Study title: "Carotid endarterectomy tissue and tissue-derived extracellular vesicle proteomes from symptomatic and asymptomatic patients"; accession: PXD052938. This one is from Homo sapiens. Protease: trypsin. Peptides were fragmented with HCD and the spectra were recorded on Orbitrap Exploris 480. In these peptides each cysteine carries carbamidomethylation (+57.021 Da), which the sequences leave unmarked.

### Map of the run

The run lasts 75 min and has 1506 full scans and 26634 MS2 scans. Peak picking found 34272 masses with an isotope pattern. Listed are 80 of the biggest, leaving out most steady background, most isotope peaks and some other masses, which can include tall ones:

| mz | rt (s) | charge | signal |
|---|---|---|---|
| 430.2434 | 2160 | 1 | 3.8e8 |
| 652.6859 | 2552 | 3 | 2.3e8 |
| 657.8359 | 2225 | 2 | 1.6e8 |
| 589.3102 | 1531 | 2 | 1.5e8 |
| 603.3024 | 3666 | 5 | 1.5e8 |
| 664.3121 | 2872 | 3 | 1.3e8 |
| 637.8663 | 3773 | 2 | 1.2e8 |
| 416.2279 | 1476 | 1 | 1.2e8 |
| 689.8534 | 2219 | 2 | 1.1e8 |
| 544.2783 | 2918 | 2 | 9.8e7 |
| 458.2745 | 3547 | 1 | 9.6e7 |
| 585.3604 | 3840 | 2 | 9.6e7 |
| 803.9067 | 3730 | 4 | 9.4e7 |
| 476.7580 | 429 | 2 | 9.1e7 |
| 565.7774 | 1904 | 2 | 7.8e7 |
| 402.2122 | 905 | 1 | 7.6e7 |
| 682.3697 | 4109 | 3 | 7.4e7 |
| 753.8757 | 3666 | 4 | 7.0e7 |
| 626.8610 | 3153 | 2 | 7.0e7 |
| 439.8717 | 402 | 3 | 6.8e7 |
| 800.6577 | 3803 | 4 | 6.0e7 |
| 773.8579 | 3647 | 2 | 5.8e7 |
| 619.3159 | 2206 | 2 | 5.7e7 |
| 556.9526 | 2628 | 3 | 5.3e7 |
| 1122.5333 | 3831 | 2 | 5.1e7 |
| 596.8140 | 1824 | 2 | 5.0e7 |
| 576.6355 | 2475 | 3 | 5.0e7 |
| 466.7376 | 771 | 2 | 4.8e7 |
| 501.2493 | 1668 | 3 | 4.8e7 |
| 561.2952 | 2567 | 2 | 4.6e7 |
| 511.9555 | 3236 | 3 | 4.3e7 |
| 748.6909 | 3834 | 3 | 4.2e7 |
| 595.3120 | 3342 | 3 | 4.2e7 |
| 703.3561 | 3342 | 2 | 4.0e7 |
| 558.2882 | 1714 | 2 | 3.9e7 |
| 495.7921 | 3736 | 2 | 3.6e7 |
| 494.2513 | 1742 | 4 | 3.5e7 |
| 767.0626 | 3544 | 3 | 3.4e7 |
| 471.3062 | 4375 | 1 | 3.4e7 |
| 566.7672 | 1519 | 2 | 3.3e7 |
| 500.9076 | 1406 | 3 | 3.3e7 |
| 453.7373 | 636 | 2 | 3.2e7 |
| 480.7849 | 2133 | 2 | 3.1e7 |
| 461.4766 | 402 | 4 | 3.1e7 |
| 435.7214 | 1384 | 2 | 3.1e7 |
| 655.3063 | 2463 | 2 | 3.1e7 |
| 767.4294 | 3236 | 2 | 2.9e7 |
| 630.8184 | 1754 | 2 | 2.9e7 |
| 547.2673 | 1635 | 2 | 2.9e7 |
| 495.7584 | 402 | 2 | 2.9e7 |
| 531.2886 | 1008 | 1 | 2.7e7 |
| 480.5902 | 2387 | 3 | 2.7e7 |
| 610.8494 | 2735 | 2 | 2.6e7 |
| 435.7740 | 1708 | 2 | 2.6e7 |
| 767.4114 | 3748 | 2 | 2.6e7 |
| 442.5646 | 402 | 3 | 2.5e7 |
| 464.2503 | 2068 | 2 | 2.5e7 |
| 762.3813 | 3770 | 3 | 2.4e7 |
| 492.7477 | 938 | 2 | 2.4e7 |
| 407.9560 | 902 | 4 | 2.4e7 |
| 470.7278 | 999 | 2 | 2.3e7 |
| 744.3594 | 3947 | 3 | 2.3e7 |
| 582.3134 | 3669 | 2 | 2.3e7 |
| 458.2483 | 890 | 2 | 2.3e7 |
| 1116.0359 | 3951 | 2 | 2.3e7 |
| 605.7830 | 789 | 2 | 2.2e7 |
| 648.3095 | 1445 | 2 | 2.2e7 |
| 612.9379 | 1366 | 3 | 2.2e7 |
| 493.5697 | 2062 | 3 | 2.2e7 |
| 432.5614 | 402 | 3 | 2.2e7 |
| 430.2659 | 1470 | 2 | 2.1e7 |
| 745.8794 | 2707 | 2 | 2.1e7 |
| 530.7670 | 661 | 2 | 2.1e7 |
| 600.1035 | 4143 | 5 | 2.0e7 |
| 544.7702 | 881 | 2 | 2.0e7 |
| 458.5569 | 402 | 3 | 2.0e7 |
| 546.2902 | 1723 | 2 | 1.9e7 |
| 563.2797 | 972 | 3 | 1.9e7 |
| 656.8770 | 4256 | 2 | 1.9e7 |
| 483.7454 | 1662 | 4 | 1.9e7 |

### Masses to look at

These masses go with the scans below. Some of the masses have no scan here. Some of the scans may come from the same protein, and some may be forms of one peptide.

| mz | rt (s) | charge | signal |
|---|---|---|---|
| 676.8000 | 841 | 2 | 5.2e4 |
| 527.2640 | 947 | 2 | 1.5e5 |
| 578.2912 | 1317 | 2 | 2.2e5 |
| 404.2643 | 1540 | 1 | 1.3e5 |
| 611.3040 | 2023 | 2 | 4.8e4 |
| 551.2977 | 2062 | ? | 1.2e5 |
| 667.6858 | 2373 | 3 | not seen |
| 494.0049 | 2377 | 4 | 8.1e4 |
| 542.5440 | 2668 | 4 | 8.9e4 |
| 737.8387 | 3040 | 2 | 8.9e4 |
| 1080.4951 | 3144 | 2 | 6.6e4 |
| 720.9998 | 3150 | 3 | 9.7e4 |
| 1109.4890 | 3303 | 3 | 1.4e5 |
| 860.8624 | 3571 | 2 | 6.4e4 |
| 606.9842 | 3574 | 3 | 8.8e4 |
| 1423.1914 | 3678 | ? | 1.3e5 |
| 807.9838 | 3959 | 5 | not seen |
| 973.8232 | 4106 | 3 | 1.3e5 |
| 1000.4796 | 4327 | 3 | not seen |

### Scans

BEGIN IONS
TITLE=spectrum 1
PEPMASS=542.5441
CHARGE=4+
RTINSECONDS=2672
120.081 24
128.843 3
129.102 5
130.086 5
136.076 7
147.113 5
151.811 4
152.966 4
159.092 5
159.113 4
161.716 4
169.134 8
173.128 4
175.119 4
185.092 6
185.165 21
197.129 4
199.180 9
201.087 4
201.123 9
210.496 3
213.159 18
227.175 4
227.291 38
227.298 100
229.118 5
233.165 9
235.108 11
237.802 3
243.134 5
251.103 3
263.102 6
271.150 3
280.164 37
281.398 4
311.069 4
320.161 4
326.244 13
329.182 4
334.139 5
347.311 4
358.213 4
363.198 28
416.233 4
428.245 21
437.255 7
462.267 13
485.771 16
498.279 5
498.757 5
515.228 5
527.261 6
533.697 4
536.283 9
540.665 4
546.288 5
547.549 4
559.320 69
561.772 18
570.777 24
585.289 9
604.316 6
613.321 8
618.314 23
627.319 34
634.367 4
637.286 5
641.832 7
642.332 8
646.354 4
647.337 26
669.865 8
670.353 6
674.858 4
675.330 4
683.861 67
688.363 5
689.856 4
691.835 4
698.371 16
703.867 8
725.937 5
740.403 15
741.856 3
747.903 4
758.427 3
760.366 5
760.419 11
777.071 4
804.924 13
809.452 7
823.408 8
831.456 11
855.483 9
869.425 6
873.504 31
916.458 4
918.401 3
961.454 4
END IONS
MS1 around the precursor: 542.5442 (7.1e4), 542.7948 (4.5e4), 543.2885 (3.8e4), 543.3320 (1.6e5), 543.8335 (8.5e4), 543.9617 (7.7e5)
Interpretation: M[Oxidation]LVREN[Deamidated]GVHSLIIEPVTSR (prob. 0.95)
Protein: Palladin (PALLD, Q8WX93)
Fragment assignments:
175.119  y1
363.198  y3
462.267  y4
559.320  y5
280.164  y5 2+
688.363  y6
760.366  b6
916.458  b8
527.261  b9 2+
570.777  b10 2+
627.319  b11 2+
683.861  b12 2+
740.403  b13 2+
804.924  b14 2+
670.353  y6-H2O
197.129  b2-CH4SO
561.772  b10-H2O 2+
618.314  b11-H2O 2+
674.858  b12-H2O 2+

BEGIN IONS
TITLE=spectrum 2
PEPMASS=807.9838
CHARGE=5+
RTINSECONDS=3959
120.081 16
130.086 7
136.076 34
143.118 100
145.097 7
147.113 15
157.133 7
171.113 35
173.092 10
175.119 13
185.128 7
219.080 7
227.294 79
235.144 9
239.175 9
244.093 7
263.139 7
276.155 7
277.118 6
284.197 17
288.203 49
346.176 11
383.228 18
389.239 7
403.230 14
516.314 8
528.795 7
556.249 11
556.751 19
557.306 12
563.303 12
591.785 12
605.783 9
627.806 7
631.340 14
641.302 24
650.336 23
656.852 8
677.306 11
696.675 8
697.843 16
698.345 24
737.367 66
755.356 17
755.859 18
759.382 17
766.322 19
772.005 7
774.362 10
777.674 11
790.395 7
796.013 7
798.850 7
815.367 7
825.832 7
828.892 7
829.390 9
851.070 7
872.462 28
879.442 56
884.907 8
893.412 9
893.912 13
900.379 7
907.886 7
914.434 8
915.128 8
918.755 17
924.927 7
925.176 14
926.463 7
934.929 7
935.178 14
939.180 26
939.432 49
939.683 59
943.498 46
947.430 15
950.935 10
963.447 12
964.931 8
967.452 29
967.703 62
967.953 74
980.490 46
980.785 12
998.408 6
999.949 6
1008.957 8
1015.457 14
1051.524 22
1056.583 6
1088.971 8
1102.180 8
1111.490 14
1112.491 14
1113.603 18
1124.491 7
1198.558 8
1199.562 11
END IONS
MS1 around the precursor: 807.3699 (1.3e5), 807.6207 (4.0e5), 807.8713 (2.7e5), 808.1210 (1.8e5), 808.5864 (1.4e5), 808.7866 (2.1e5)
Interpretation: no peptide assigned

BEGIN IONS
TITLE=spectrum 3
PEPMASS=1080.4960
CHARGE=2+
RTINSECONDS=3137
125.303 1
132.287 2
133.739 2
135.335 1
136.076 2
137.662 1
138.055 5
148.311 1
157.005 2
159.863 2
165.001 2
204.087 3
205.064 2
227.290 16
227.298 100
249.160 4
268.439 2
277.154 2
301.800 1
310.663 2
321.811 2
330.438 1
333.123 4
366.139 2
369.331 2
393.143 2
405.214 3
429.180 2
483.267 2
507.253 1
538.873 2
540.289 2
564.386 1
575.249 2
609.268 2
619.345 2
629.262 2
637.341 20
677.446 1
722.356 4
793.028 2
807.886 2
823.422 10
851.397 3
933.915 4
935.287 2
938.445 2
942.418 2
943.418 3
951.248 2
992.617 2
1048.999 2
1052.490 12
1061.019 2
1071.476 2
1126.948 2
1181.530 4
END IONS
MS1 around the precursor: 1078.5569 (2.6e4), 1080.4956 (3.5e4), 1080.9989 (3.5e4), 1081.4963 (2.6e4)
Interpretation: YLQGM[Oxidation]LEAGEGGDWPGPGGPR (prob. 0.99)
Protein: PDZ and LIM domain protein 4 (PDLIM4, P50479)
Fragment assignments:
483.267  y5
540.289  y6
637.341  y7
823.422  y8
938.445  y9
1052.490  y11
1181.530  y12
942.418  y19 2+
277.154  b2
405.214  b3
609.268  b5
722.356  b6
851.397  b7
933.915  y19-NH3 2+
249.160  a2
333.123  internal QGM[Oxidation]
136.076  imm(Y)

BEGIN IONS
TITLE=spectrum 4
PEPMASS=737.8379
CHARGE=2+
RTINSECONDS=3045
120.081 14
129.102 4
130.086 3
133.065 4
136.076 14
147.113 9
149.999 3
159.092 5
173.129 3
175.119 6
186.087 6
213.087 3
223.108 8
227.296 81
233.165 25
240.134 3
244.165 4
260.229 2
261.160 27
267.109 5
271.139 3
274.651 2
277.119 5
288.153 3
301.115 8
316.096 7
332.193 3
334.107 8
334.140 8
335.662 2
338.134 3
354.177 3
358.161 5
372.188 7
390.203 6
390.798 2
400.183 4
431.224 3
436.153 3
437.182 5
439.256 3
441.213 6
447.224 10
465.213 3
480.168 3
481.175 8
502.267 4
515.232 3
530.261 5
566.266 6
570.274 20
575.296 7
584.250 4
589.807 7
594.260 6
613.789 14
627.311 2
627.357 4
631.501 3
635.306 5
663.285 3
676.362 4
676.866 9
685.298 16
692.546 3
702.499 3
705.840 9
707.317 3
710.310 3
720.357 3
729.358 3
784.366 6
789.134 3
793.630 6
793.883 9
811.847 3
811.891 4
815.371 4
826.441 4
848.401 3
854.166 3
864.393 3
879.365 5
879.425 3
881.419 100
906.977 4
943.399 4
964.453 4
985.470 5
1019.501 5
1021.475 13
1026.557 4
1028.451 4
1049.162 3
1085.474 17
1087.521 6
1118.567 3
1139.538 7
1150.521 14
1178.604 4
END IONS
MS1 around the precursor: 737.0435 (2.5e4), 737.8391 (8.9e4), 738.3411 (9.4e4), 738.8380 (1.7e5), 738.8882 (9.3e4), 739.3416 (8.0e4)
Interpretation: not identified

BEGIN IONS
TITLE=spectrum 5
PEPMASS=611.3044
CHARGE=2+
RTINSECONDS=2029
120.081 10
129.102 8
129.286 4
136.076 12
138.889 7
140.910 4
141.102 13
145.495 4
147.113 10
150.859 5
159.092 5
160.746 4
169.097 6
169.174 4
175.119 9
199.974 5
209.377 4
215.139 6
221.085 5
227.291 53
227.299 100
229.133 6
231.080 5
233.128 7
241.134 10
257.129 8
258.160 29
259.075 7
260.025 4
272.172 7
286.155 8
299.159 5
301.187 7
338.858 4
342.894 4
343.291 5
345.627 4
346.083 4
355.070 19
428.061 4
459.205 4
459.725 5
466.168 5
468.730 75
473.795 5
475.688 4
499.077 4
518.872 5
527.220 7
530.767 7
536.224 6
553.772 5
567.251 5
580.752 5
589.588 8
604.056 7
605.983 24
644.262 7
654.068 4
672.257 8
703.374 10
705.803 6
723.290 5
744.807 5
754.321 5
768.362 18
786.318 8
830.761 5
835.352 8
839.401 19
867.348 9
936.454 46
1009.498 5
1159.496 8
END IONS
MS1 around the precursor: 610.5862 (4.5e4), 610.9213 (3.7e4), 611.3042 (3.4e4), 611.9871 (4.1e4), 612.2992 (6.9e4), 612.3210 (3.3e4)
Interpretation: WVPAGGSTGFSR (prob. 0.70)
Protein: Protein enabled homolog (ENAH, Q8N8S7), if the peptide is right
Fragment assignments:
175.119  y1
768.362  y8
839.401  y9
936.454  y10
468.730  y10 2+
286.155  b2
459.725  y10-H2O 2+
258.160  a2
120.081  imm(F)
159.092  imm(W)

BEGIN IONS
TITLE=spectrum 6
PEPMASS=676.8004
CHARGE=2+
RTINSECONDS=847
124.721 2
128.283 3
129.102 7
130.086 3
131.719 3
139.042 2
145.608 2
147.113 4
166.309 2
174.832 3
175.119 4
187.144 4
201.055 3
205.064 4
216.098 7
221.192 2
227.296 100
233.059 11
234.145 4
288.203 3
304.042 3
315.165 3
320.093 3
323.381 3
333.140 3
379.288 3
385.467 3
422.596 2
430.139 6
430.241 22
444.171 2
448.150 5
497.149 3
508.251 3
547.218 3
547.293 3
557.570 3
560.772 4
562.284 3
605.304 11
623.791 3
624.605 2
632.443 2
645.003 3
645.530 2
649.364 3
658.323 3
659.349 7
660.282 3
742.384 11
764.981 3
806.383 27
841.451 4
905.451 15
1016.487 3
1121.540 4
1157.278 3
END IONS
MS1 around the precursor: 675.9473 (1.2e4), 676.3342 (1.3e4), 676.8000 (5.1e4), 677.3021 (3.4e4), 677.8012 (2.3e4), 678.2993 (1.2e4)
Interpretation: not identified

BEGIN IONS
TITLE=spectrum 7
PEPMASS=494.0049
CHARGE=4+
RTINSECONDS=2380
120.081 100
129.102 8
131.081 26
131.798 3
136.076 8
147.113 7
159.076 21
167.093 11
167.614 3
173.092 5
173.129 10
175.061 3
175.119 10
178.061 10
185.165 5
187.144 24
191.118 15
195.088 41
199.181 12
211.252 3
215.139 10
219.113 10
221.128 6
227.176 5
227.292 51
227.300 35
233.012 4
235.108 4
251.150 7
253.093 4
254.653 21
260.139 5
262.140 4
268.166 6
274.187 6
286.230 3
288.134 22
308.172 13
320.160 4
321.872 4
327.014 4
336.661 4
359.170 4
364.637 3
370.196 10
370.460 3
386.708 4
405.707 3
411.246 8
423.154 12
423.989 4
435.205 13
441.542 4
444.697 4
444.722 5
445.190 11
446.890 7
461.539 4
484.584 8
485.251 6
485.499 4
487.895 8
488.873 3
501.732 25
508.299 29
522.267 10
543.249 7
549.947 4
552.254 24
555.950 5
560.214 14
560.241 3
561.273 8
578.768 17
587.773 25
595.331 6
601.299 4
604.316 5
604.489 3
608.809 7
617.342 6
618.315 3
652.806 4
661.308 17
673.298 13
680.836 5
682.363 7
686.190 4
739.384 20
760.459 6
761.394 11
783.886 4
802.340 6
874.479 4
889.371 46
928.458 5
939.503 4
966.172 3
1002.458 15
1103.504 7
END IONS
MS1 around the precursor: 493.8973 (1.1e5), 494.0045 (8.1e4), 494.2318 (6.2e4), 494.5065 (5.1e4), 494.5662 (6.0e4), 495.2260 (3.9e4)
Interpretation: GHIVDIHDFSLGSSPHVR (prob. 0.99)
Protein: CD109 antigen (CD109, Q6YHK3)
Fragment assignments:
175.119  y1
274.187  y2
411.246  y3
508.299  y4
254.653  y4 2+
595.331  y5
682.363  y6
739.384  y7
370.196  y7 2+
939.503  y9
601.299  y11 2+
446.890  y12 3+
484.584  y13 3+
783.886  y14 2+
555.950  y15 3+
195.088  b2
308.172  b3
522.267  b5
386.708  b7 2+
561.273  b10 2+
617.342  b6-H2O
608.809  b11-H2O 2+
680.836  b13-H2O 2+
167.093  a2
120.081  imm(F)

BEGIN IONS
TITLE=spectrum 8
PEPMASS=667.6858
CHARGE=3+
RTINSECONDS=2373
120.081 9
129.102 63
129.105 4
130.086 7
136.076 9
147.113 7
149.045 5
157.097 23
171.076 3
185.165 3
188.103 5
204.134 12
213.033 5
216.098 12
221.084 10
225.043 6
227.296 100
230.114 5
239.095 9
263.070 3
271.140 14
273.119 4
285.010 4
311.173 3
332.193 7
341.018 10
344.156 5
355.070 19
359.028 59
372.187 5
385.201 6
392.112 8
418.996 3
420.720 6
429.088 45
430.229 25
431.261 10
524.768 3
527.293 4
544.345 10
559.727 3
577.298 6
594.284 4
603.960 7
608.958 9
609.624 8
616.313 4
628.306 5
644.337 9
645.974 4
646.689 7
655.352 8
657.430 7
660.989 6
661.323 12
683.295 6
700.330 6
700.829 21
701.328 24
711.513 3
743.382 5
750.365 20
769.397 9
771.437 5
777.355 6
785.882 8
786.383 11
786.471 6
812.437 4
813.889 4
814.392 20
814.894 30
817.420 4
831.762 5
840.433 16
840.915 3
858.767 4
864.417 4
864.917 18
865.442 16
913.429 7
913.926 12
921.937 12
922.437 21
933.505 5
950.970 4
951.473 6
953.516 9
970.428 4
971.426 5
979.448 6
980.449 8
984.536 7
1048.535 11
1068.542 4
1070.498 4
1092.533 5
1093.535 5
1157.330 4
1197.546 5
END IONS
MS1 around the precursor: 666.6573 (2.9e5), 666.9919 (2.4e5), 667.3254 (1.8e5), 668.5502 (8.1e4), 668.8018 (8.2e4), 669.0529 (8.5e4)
Interpretation: RLQEQNAIDM[Oxidation]EIIVNAK (prob. 0.90)
Protein: UTP--glucose-1-phosphate uridylyltransferase (UGP2, Q16851)
Fragment assignments:
147.113  y1
332.193  y3
431.261  y4
544.345  y5
657.430  y6
786.471  y7
933.505  y8
1048.535  y9
524.768  y9 2+
527.293  b4
655.352  b5
769.397  b6
385.201  b6 2+
840.433  b7
420.720  b7 2+
953.516  b8
1068.542  b9
129.102  y1-H2O
130.086  y1-NH3
984.536  y9-CH4SO
812.437  a7
Apparently also in the isolation window: GVNTGAVGSYIYDRDPEGK (3+, m/z 666.66): b2 157.097, y2 204.134, b3 271.140, b4 372.187, y4 430.229, y8 979.448, y9 1092.533

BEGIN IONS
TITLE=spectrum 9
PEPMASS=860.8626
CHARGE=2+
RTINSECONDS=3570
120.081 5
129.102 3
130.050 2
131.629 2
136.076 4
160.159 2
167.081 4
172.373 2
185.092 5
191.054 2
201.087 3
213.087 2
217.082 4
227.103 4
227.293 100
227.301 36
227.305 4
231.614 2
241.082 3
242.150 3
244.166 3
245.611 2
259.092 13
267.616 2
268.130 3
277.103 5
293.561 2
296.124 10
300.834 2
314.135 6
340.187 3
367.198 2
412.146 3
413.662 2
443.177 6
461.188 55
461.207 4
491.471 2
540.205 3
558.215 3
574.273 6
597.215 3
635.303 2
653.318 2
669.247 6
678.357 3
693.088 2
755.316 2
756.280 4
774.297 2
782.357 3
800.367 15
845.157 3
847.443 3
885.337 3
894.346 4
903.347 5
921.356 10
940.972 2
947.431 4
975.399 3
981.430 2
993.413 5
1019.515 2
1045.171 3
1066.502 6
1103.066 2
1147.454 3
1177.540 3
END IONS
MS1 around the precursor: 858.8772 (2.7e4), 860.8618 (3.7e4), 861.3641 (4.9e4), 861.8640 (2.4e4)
Interpretation: EGEGGQESFPELPSEE (prob. 0.90)
Protein: Protein Niban 1 (NIBAN1, Q9BZQ8)
Fragment assignments:
277.103  y2
461.188  y4
574.273  y5
800.367  y7
947.431  y8
558.215  b6
774.297  b8
921.356  b9
1147.454  b11
130.050  y1-H2O
259.092  y2-H2O
443.177  y4-H2O
782.357  y7-H2O
412.146  b5-H2O
540.205  b6-H2O
669.247  b7-H2O
756.280  b8-H2O
903.347  b9-H2O
296.124  internal PSE-H2O
314.135  internal PSE
340.187  internal PEL
653.318  internal PELPSE
120.081  imm(F)

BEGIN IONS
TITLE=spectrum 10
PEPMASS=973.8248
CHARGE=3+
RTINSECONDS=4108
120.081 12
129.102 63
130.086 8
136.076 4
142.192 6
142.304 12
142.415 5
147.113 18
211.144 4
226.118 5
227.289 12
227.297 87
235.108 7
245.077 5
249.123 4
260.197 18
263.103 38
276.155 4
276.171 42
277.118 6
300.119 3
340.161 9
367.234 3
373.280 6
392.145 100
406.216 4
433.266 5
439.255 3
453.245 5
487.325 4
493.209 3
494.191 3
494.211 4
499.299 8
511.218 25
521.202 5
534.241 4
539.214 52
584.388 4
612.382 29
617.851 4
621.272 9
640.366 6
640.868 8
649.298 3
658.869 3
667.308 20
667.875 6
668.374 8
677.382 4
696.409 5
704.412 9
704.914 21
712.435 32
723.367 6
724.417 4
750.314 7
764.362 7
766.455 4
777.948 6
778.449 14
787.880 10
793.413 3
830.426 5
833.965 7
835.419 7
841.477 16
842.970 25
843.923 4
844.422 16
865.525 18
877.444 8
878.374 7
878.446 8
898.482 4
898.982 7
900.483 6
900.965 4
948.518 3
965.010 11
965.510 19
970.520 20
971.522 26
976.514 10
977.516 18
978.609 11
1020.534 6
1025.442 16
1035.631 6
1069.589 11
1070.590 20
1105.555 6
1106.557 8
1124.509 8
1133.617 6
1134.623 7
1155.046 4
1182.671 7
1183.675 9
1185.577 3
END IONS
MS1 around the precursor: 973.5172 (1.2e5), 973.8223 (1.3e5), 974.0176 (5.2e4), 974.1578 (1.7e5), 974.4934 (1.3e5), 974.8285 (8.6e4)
Interpretation: RASAILPGVLGSETLSNEVFQESEEEK (prob. 0.99)
Protein: Protein Niban 1 (NIBAN1, Q9BZQ8)
Fragment assignments:
147.113  y1
276.155  y2
534.241  y4
621.272  y5
750.314  y6
878.374  y7
1025.442  y8
1124.509  y9
499.299  b5
612.382  b6
766.455  b8
865.525  b9
433.266  b9 2+
978.609  b10
1035.631  b11
833.965  b17 2+
898.482  b18 2+
129.102  y1-H2O
130.086  y1-NH3
667.875  b14-H2O 2+
724.417  b15-H2O 2+
584.388  a6
120.081  imm(F)
668.374  b14-H2O 2+ isotope
898.982  b18 2+ isotope

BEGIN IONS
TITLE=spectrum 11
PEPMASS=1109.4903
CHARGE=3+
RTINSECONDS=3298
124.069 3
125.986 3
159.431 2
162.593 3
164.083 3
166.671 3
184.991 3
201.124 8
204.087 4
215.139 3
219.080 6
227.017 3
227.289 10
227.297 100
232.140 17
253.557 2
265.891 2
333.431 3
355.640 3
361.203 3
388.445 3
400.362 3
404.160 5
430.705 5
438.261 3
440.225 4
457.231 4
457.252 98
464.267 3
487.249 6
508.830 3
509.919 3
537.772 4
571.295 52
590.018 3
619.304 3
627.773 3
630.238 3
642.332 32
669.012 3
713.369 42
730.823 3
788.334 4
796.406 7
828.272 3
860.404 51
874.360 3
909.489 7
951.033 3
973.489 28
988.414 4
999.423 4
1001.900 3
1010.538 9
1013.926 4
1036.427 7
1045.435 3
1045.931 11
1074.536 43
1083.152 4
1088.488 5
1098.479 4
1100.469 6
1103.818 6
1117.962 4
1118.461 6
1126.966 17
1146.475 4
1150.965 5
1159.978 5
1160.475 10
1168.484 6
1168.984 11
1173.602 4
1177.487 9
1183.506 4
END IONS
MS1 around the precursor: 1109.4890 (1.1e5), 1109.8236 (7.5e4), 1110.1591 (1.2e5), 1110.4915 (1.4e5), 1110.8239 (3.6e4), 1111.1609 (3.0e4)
Interpretation: DLDGTCSLHTTASTLDDDGNYTIM[Oxidation]AANPQGR (prob. 0.90)
Protein: Palladin (PALLD, Q8WX93)
Fragment assignments:
232.140  y2
457.252  y4
571.295  y5
642.332  y6
713.369  y7
860.404  y8
430.705  y8 2+
973.489  y9
487.249  y9 2+
1074.536  y10
537.772  y10 2+
619.304  y11 2+
999.423  b9
1100.469  b10
730.823  b14 2+
988.414  b19 2+
1045.435  b20 2+
1126.966  b21 2+
1177.487  b22 2+
440.225  y4-NH3
796.406  y8-CH4SO
909.489  y9-CH4SO
1010.538  y10-CH4SO
1173.602  y11-CH4SO
1183.506  b11-H2O
627.773  b12-H2O 2+
1036.427  b20-H2O 2+
1117.962  b21-H2O 2+
1118.461  b21-NH3 2+
1168.484  b22-H2O 2+
1168.984  b22-NH3 2+
201.124  a2
1103.818  parent-NH3 3+
215.139  internal TL
219.080  internal M[Oxidation]A
404.160  internal M[Oxidation]AAN

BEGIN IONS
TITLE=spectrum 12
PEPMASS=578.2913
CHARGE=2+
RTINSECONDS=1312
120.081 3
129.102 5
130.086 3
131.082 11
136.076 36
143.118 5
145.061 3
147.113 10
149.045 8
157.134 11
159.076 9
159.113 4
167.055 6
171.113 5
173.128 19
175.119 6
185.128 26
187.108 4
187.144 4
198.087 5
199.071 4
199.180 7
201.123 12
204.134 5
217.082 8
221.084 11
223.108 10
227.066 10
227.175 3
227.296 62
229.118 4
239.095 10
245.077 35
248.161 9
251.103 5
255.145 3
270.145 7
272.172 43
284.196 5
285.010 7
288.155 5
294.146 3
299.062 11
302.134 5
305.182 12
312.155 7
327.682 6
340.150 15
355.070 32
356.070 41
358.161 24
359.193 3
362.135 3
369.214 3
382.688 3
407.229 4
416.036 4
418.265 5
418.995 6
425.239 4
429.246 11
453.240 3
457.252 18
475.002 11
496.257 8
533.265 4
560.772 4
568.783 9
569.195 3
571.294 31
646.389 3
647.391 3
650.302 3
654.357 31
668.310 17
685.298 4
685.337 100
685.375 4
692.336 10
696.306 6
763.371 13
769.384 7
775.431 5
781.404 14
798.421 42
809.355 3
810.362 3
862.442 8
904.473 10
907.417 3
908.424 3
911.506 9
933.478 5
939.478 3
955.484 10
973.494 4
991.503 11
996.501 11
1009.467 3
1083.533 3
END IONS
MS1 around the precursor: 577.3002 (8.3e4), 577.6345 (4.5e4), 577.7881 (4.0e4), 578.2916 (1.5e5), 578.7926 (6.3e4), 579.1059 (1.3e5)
Interpretation: EDLLNNGQPR (prob. 0.99)
Protein: Palladin (PALLD, Q8WX93)
Fragment assignments:
175.119  y1
272.172  y2
457.252  y4
571.294  y5
685.337  y6
798.421  y7
911.506  y8
245.077  b2
358.161  b3
255.145  y2-NH3
668.310  y6-NH3
227.066  b2-H2O
340.150  b3-H2O
217.082  a2

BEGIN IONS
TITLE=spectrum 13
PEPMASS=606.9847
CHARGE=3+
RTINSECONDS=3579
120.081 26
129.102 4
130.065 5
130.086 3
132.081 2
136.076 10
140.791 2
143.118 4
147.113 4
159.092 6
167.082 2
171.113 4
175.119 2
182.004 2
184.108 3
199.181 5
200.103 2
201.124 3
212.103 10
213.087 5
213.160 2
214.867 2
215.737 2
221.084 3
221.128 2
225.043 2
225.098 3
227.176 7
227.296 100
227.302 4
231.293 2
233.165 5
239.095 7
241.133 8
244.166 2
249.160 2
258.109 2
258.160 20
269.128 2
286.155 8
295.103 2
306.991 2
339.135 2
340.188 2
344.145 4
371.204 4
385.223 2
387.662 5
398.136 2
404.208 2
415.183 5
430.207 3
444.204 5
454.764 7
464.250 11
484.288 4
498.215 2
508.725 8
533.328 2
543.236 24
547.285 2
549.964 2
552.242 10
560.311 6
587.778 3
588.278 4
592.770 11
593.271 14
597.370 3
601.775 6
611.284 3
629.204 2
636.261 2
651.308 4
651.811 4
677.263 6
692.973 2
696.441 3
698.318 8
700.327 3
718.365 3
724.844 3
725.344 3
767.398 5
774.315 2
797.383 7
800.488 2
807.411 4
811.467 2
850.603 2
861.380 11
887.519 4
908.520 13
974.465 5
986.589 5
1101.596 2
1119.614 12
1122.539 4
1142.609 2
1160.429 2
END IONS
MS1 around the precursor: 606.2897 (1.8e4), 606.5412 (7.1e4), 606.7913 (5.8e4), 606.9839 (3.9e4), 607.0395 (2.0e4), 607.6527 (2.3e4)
Interpretation: WVVEDAPNPDVLLSHK (prob. 0.99)
Protein: Protein Niban 1 (NIBAN1, Q9BZQ8)
Fragment assignments:
147.113  y1
371.204  y3
484.288  y4
597.370  y5
696.441  y6
811.467  y7
908.520  y8
454.764  y8 2+
1119.614  y10
560.311  y10 2+
767.398  y14 2+
286.155  b2
385.223  b3
700.327  b6
797.383  b7
129.102  y1-H2O
130.086  y1-NH3
1101.596  y10-H2O
611.284  b5-H2O
258.160  a2
344.145  internal VED
415.183  internal VEDA
159.092  imm(W)

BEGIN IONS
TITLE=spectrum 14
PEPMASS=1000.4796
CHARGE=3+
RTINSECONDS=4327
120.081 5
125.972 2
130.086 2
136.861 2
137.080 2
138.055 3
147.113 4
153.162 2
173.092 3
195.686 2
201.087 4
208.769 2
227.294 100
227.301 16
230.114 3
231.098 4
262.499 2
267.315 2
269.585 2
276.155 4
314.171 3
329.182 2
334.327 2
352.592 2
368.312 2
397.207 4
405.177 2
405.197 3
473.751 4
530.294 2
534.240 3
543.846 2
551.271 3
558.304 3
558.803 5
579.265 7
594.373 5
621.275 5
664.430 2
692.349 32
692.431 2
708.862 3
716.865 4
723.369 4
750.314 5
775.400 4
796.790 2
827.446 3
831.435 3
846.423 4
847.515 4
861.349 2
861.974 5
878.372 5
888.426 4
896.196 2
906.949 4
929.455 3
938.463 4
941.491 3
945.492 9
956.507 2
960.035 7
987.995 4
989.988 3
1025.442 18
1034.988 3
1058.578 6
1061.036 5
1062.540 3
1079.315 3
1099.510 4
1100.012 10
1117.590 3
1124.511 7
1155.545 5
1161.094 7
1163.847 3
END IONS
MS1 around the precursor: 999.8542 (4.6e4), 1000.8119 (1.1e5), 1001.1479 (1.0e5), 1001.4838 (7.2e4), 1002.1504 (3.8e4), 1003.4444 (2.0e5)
Against scan 10, the neutral mass is about 79.96 Da heavier. The peaks in common include scan 10's y1, y2, y4, y5, y6, y7, y8 and y9. Shifted by that mass: that scan's b5 to 579.265, b6 to 692.349, b8 to 846.423, b9 to 945.492, b10 to 1058.578.
Interpretation: RAS[Phospho]AILPGVLGSETLSNEVFQESEEEK (prob. 0.90)
Protein: Protein Niban 1 (NIBAN1, Q9BZQ8)
Fragment assignments:
147.113  y1
276.155  y2
405.197  y3
534.240  y4
621.275  y5
750.314  y6
878.372  y7
1025.442  y8
1124.511  y9
579.265  b5
692.349  b6
846.423  b8
945.492  b9
1058.578  b10
558.304  b11 2+
716.865  b14 2+
938.463  b18 2+
987.995  b19 2+
130.086  y1-NH3
861.349  y7-NH3
594.373  b6-H3PO4
847.515  b9-H3PO4
929.455  b18-H2O 2+
551.271  a5
405.177  internal FQE
120.081  imm(F)

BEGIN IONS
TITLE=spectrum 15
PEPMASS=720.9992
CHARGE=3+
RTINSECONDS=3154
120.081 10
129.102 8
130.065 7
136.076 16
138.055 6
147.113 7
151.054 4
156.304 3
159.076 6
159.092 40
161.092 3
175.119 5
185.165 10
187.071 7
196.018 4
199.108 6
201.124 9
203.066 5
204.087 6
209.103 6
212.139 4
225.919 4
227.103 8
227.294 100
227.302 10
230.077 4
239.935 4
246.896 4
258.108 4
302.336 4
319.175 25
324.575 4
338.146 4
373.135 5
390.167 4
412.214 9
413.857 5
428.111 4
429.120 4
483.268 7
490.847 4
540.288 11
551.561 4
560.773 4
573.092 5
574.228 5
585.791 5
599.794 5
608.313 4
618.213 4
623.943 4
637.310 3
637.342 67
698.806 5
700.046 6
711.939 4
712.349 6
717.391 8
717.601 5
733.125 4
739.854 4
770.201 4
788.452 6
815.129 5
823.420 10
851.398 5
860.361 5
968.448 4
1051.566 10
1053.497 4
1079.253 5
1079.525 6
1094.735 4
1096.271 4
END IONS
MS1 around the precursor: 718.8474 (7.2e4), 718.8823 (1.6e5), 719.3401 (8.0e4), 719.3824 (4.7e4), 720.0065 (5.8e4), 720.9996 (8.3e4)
Interpretation: YLQGM[Oxidation]LEAGEGGDWPGPGGPR as its M+1 isotope (prob. 0.90)
Protein: PDZ and LIM domain protein 4 (PDLIM4, P50479)
Fragment assignments:
175.119  y1
483.268  y5
540.288  y6
637.342  y7
319.175  y7 2+
823.420  y8
412.214  y8 2+
851.398  b7
230.077  internal GGD
258.108  internal EAG
390.167  internal M[Oxidation]LE
136.076  imm(Y)
159.092  imm(W)

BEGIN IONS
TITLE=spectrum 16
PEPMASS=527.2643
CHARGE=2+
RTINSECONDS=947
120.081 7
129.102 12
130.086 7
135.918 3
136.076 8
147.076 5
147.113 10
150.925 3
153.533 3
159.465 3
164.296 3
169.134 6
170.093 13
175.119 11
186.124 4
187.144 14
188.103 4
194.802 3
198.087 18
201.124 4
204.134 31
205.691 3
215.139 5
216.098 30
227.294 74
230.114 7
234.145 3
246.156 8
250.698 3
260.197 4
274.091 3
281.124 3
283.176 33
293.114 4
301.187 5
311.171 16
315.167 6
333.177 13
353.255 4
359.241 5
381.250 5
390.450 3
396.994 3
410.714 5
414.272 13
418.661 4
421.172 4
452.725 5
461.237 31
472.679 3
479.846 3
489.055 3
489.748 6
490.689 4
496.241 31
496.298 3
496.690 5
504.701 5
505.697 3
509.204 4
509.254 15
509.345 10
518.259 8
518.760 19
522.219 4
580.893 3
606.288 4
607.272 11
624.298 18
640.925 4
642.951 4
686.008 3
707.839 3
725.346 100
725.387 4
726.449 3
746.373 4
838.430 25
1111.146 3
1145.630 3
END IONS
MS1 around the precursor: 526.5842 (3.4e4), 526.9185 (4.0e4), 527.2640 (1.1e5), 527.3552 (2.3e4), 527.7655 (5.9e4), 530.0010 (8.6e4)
Interpretation: GGTLTQYEGK (prob. 0.99)
Protein: UTP--glucose-1-phosphate uridylyltransferase (UGP2, Q16851)
Fragment assignments:
147.113  y1
204.134  y2
333.177  y3
496.241  y4
624.298  y5
725.346  y6
838.430  y7
216.098  b3
129.102  y1-H2O
130.086  y1-NH3
186.124  y2-H2O
315.167  y3-H2O
606.288  y5-H2O
607.272  y5-NH3
410.714  y7-H2O 2+
461.237  y8-H2O 2+
489.748  y9-H2O 2+
198.087  b3-H2O
311.171  b4-H2O
188.103  a3
518.259  parent-H2O 2+
187.144  internal TL-CO
215.139  internal TL
230.114  internal TQ
293.114  internal YE
421.172  internal QYE
522.219  internal TQYE
136.076  imm(Y)

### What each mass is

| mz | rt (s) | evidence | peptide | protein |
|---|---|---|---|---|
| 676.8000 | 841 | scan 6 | unassigned | - |
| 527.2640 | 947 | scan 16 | GGTLTQYEGK | UGP2 |
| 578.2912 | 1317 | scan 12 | EDLLNNGQPR | PALLD |
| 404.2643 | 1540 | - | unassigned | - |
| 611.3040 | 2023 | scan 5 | WVPAGGSTGFSR (uncertain) | ENAH, if the peptide is right |
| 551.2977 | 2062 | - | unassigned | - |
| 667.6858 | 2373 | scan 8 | RLQEQNAIDM[Oxidation]EIIVNAK | UGP2 |
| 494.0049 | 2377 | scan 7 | GHIVDIHDFSLGSSPHVR | CD109 |
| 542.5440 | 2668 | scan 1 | M[Oxidation]LVREN[Deamidated]GVHSLIIEPVTSR | PALLD |
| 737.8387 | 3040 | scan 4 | unassigned | - |
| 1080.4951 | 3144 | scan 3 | YLQGM[Oxidation]LEAGEGGDWPGPGGPR | PDLIM4 |
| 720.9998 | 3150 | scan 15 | YLQGM[Oxidation]LEAGEGGDWPGPGGPR as its M+1 isotope | PDLIM4 |
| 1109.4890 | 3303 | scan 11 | DLDGTCSLHTTASTLDDDGNYTIM[Oxidation]AANPQGR | PALLD |
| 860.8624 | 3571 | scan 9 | EGEGGQESFPELPSEE | NIBAN1 |
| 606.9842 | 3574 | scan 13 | WVVEDAPNPDVLLSHK | NIBAN1 |
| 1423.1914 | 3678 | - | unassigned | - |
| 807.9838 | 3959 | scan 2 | unassigned | - |
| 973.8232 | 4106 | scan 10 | RASAILPGVLGSETLSNEVFQESEEEK | NIBAN1 |
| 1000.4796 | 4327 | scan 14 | RAS[Phospho]AILPGVLGSETLSNEVFQESEEEK | NIBAN1 |

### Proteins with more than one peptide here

- Scans 1, 11 and 12: 3 peptides of Palladin (PALLD, Q8WX93). These scans cover residues 916-925, 1053-1083 and 1183-1201 of its 1383 residues.
- Scans 8 and 16: 2 peptides of UTP--glucose-1-phosphate uridylyltransferase (UGP2, Q16851). These scans cover residues 292-301 and 341-357 of its 508 residues.
- Scans 9, 10, 13 and 14: 3 peptides of Protein Niban 1 (NIBAN1, Q9BZQ8). These scans cover residues 600-626, 893-908 and 913-928 of its 928 residues.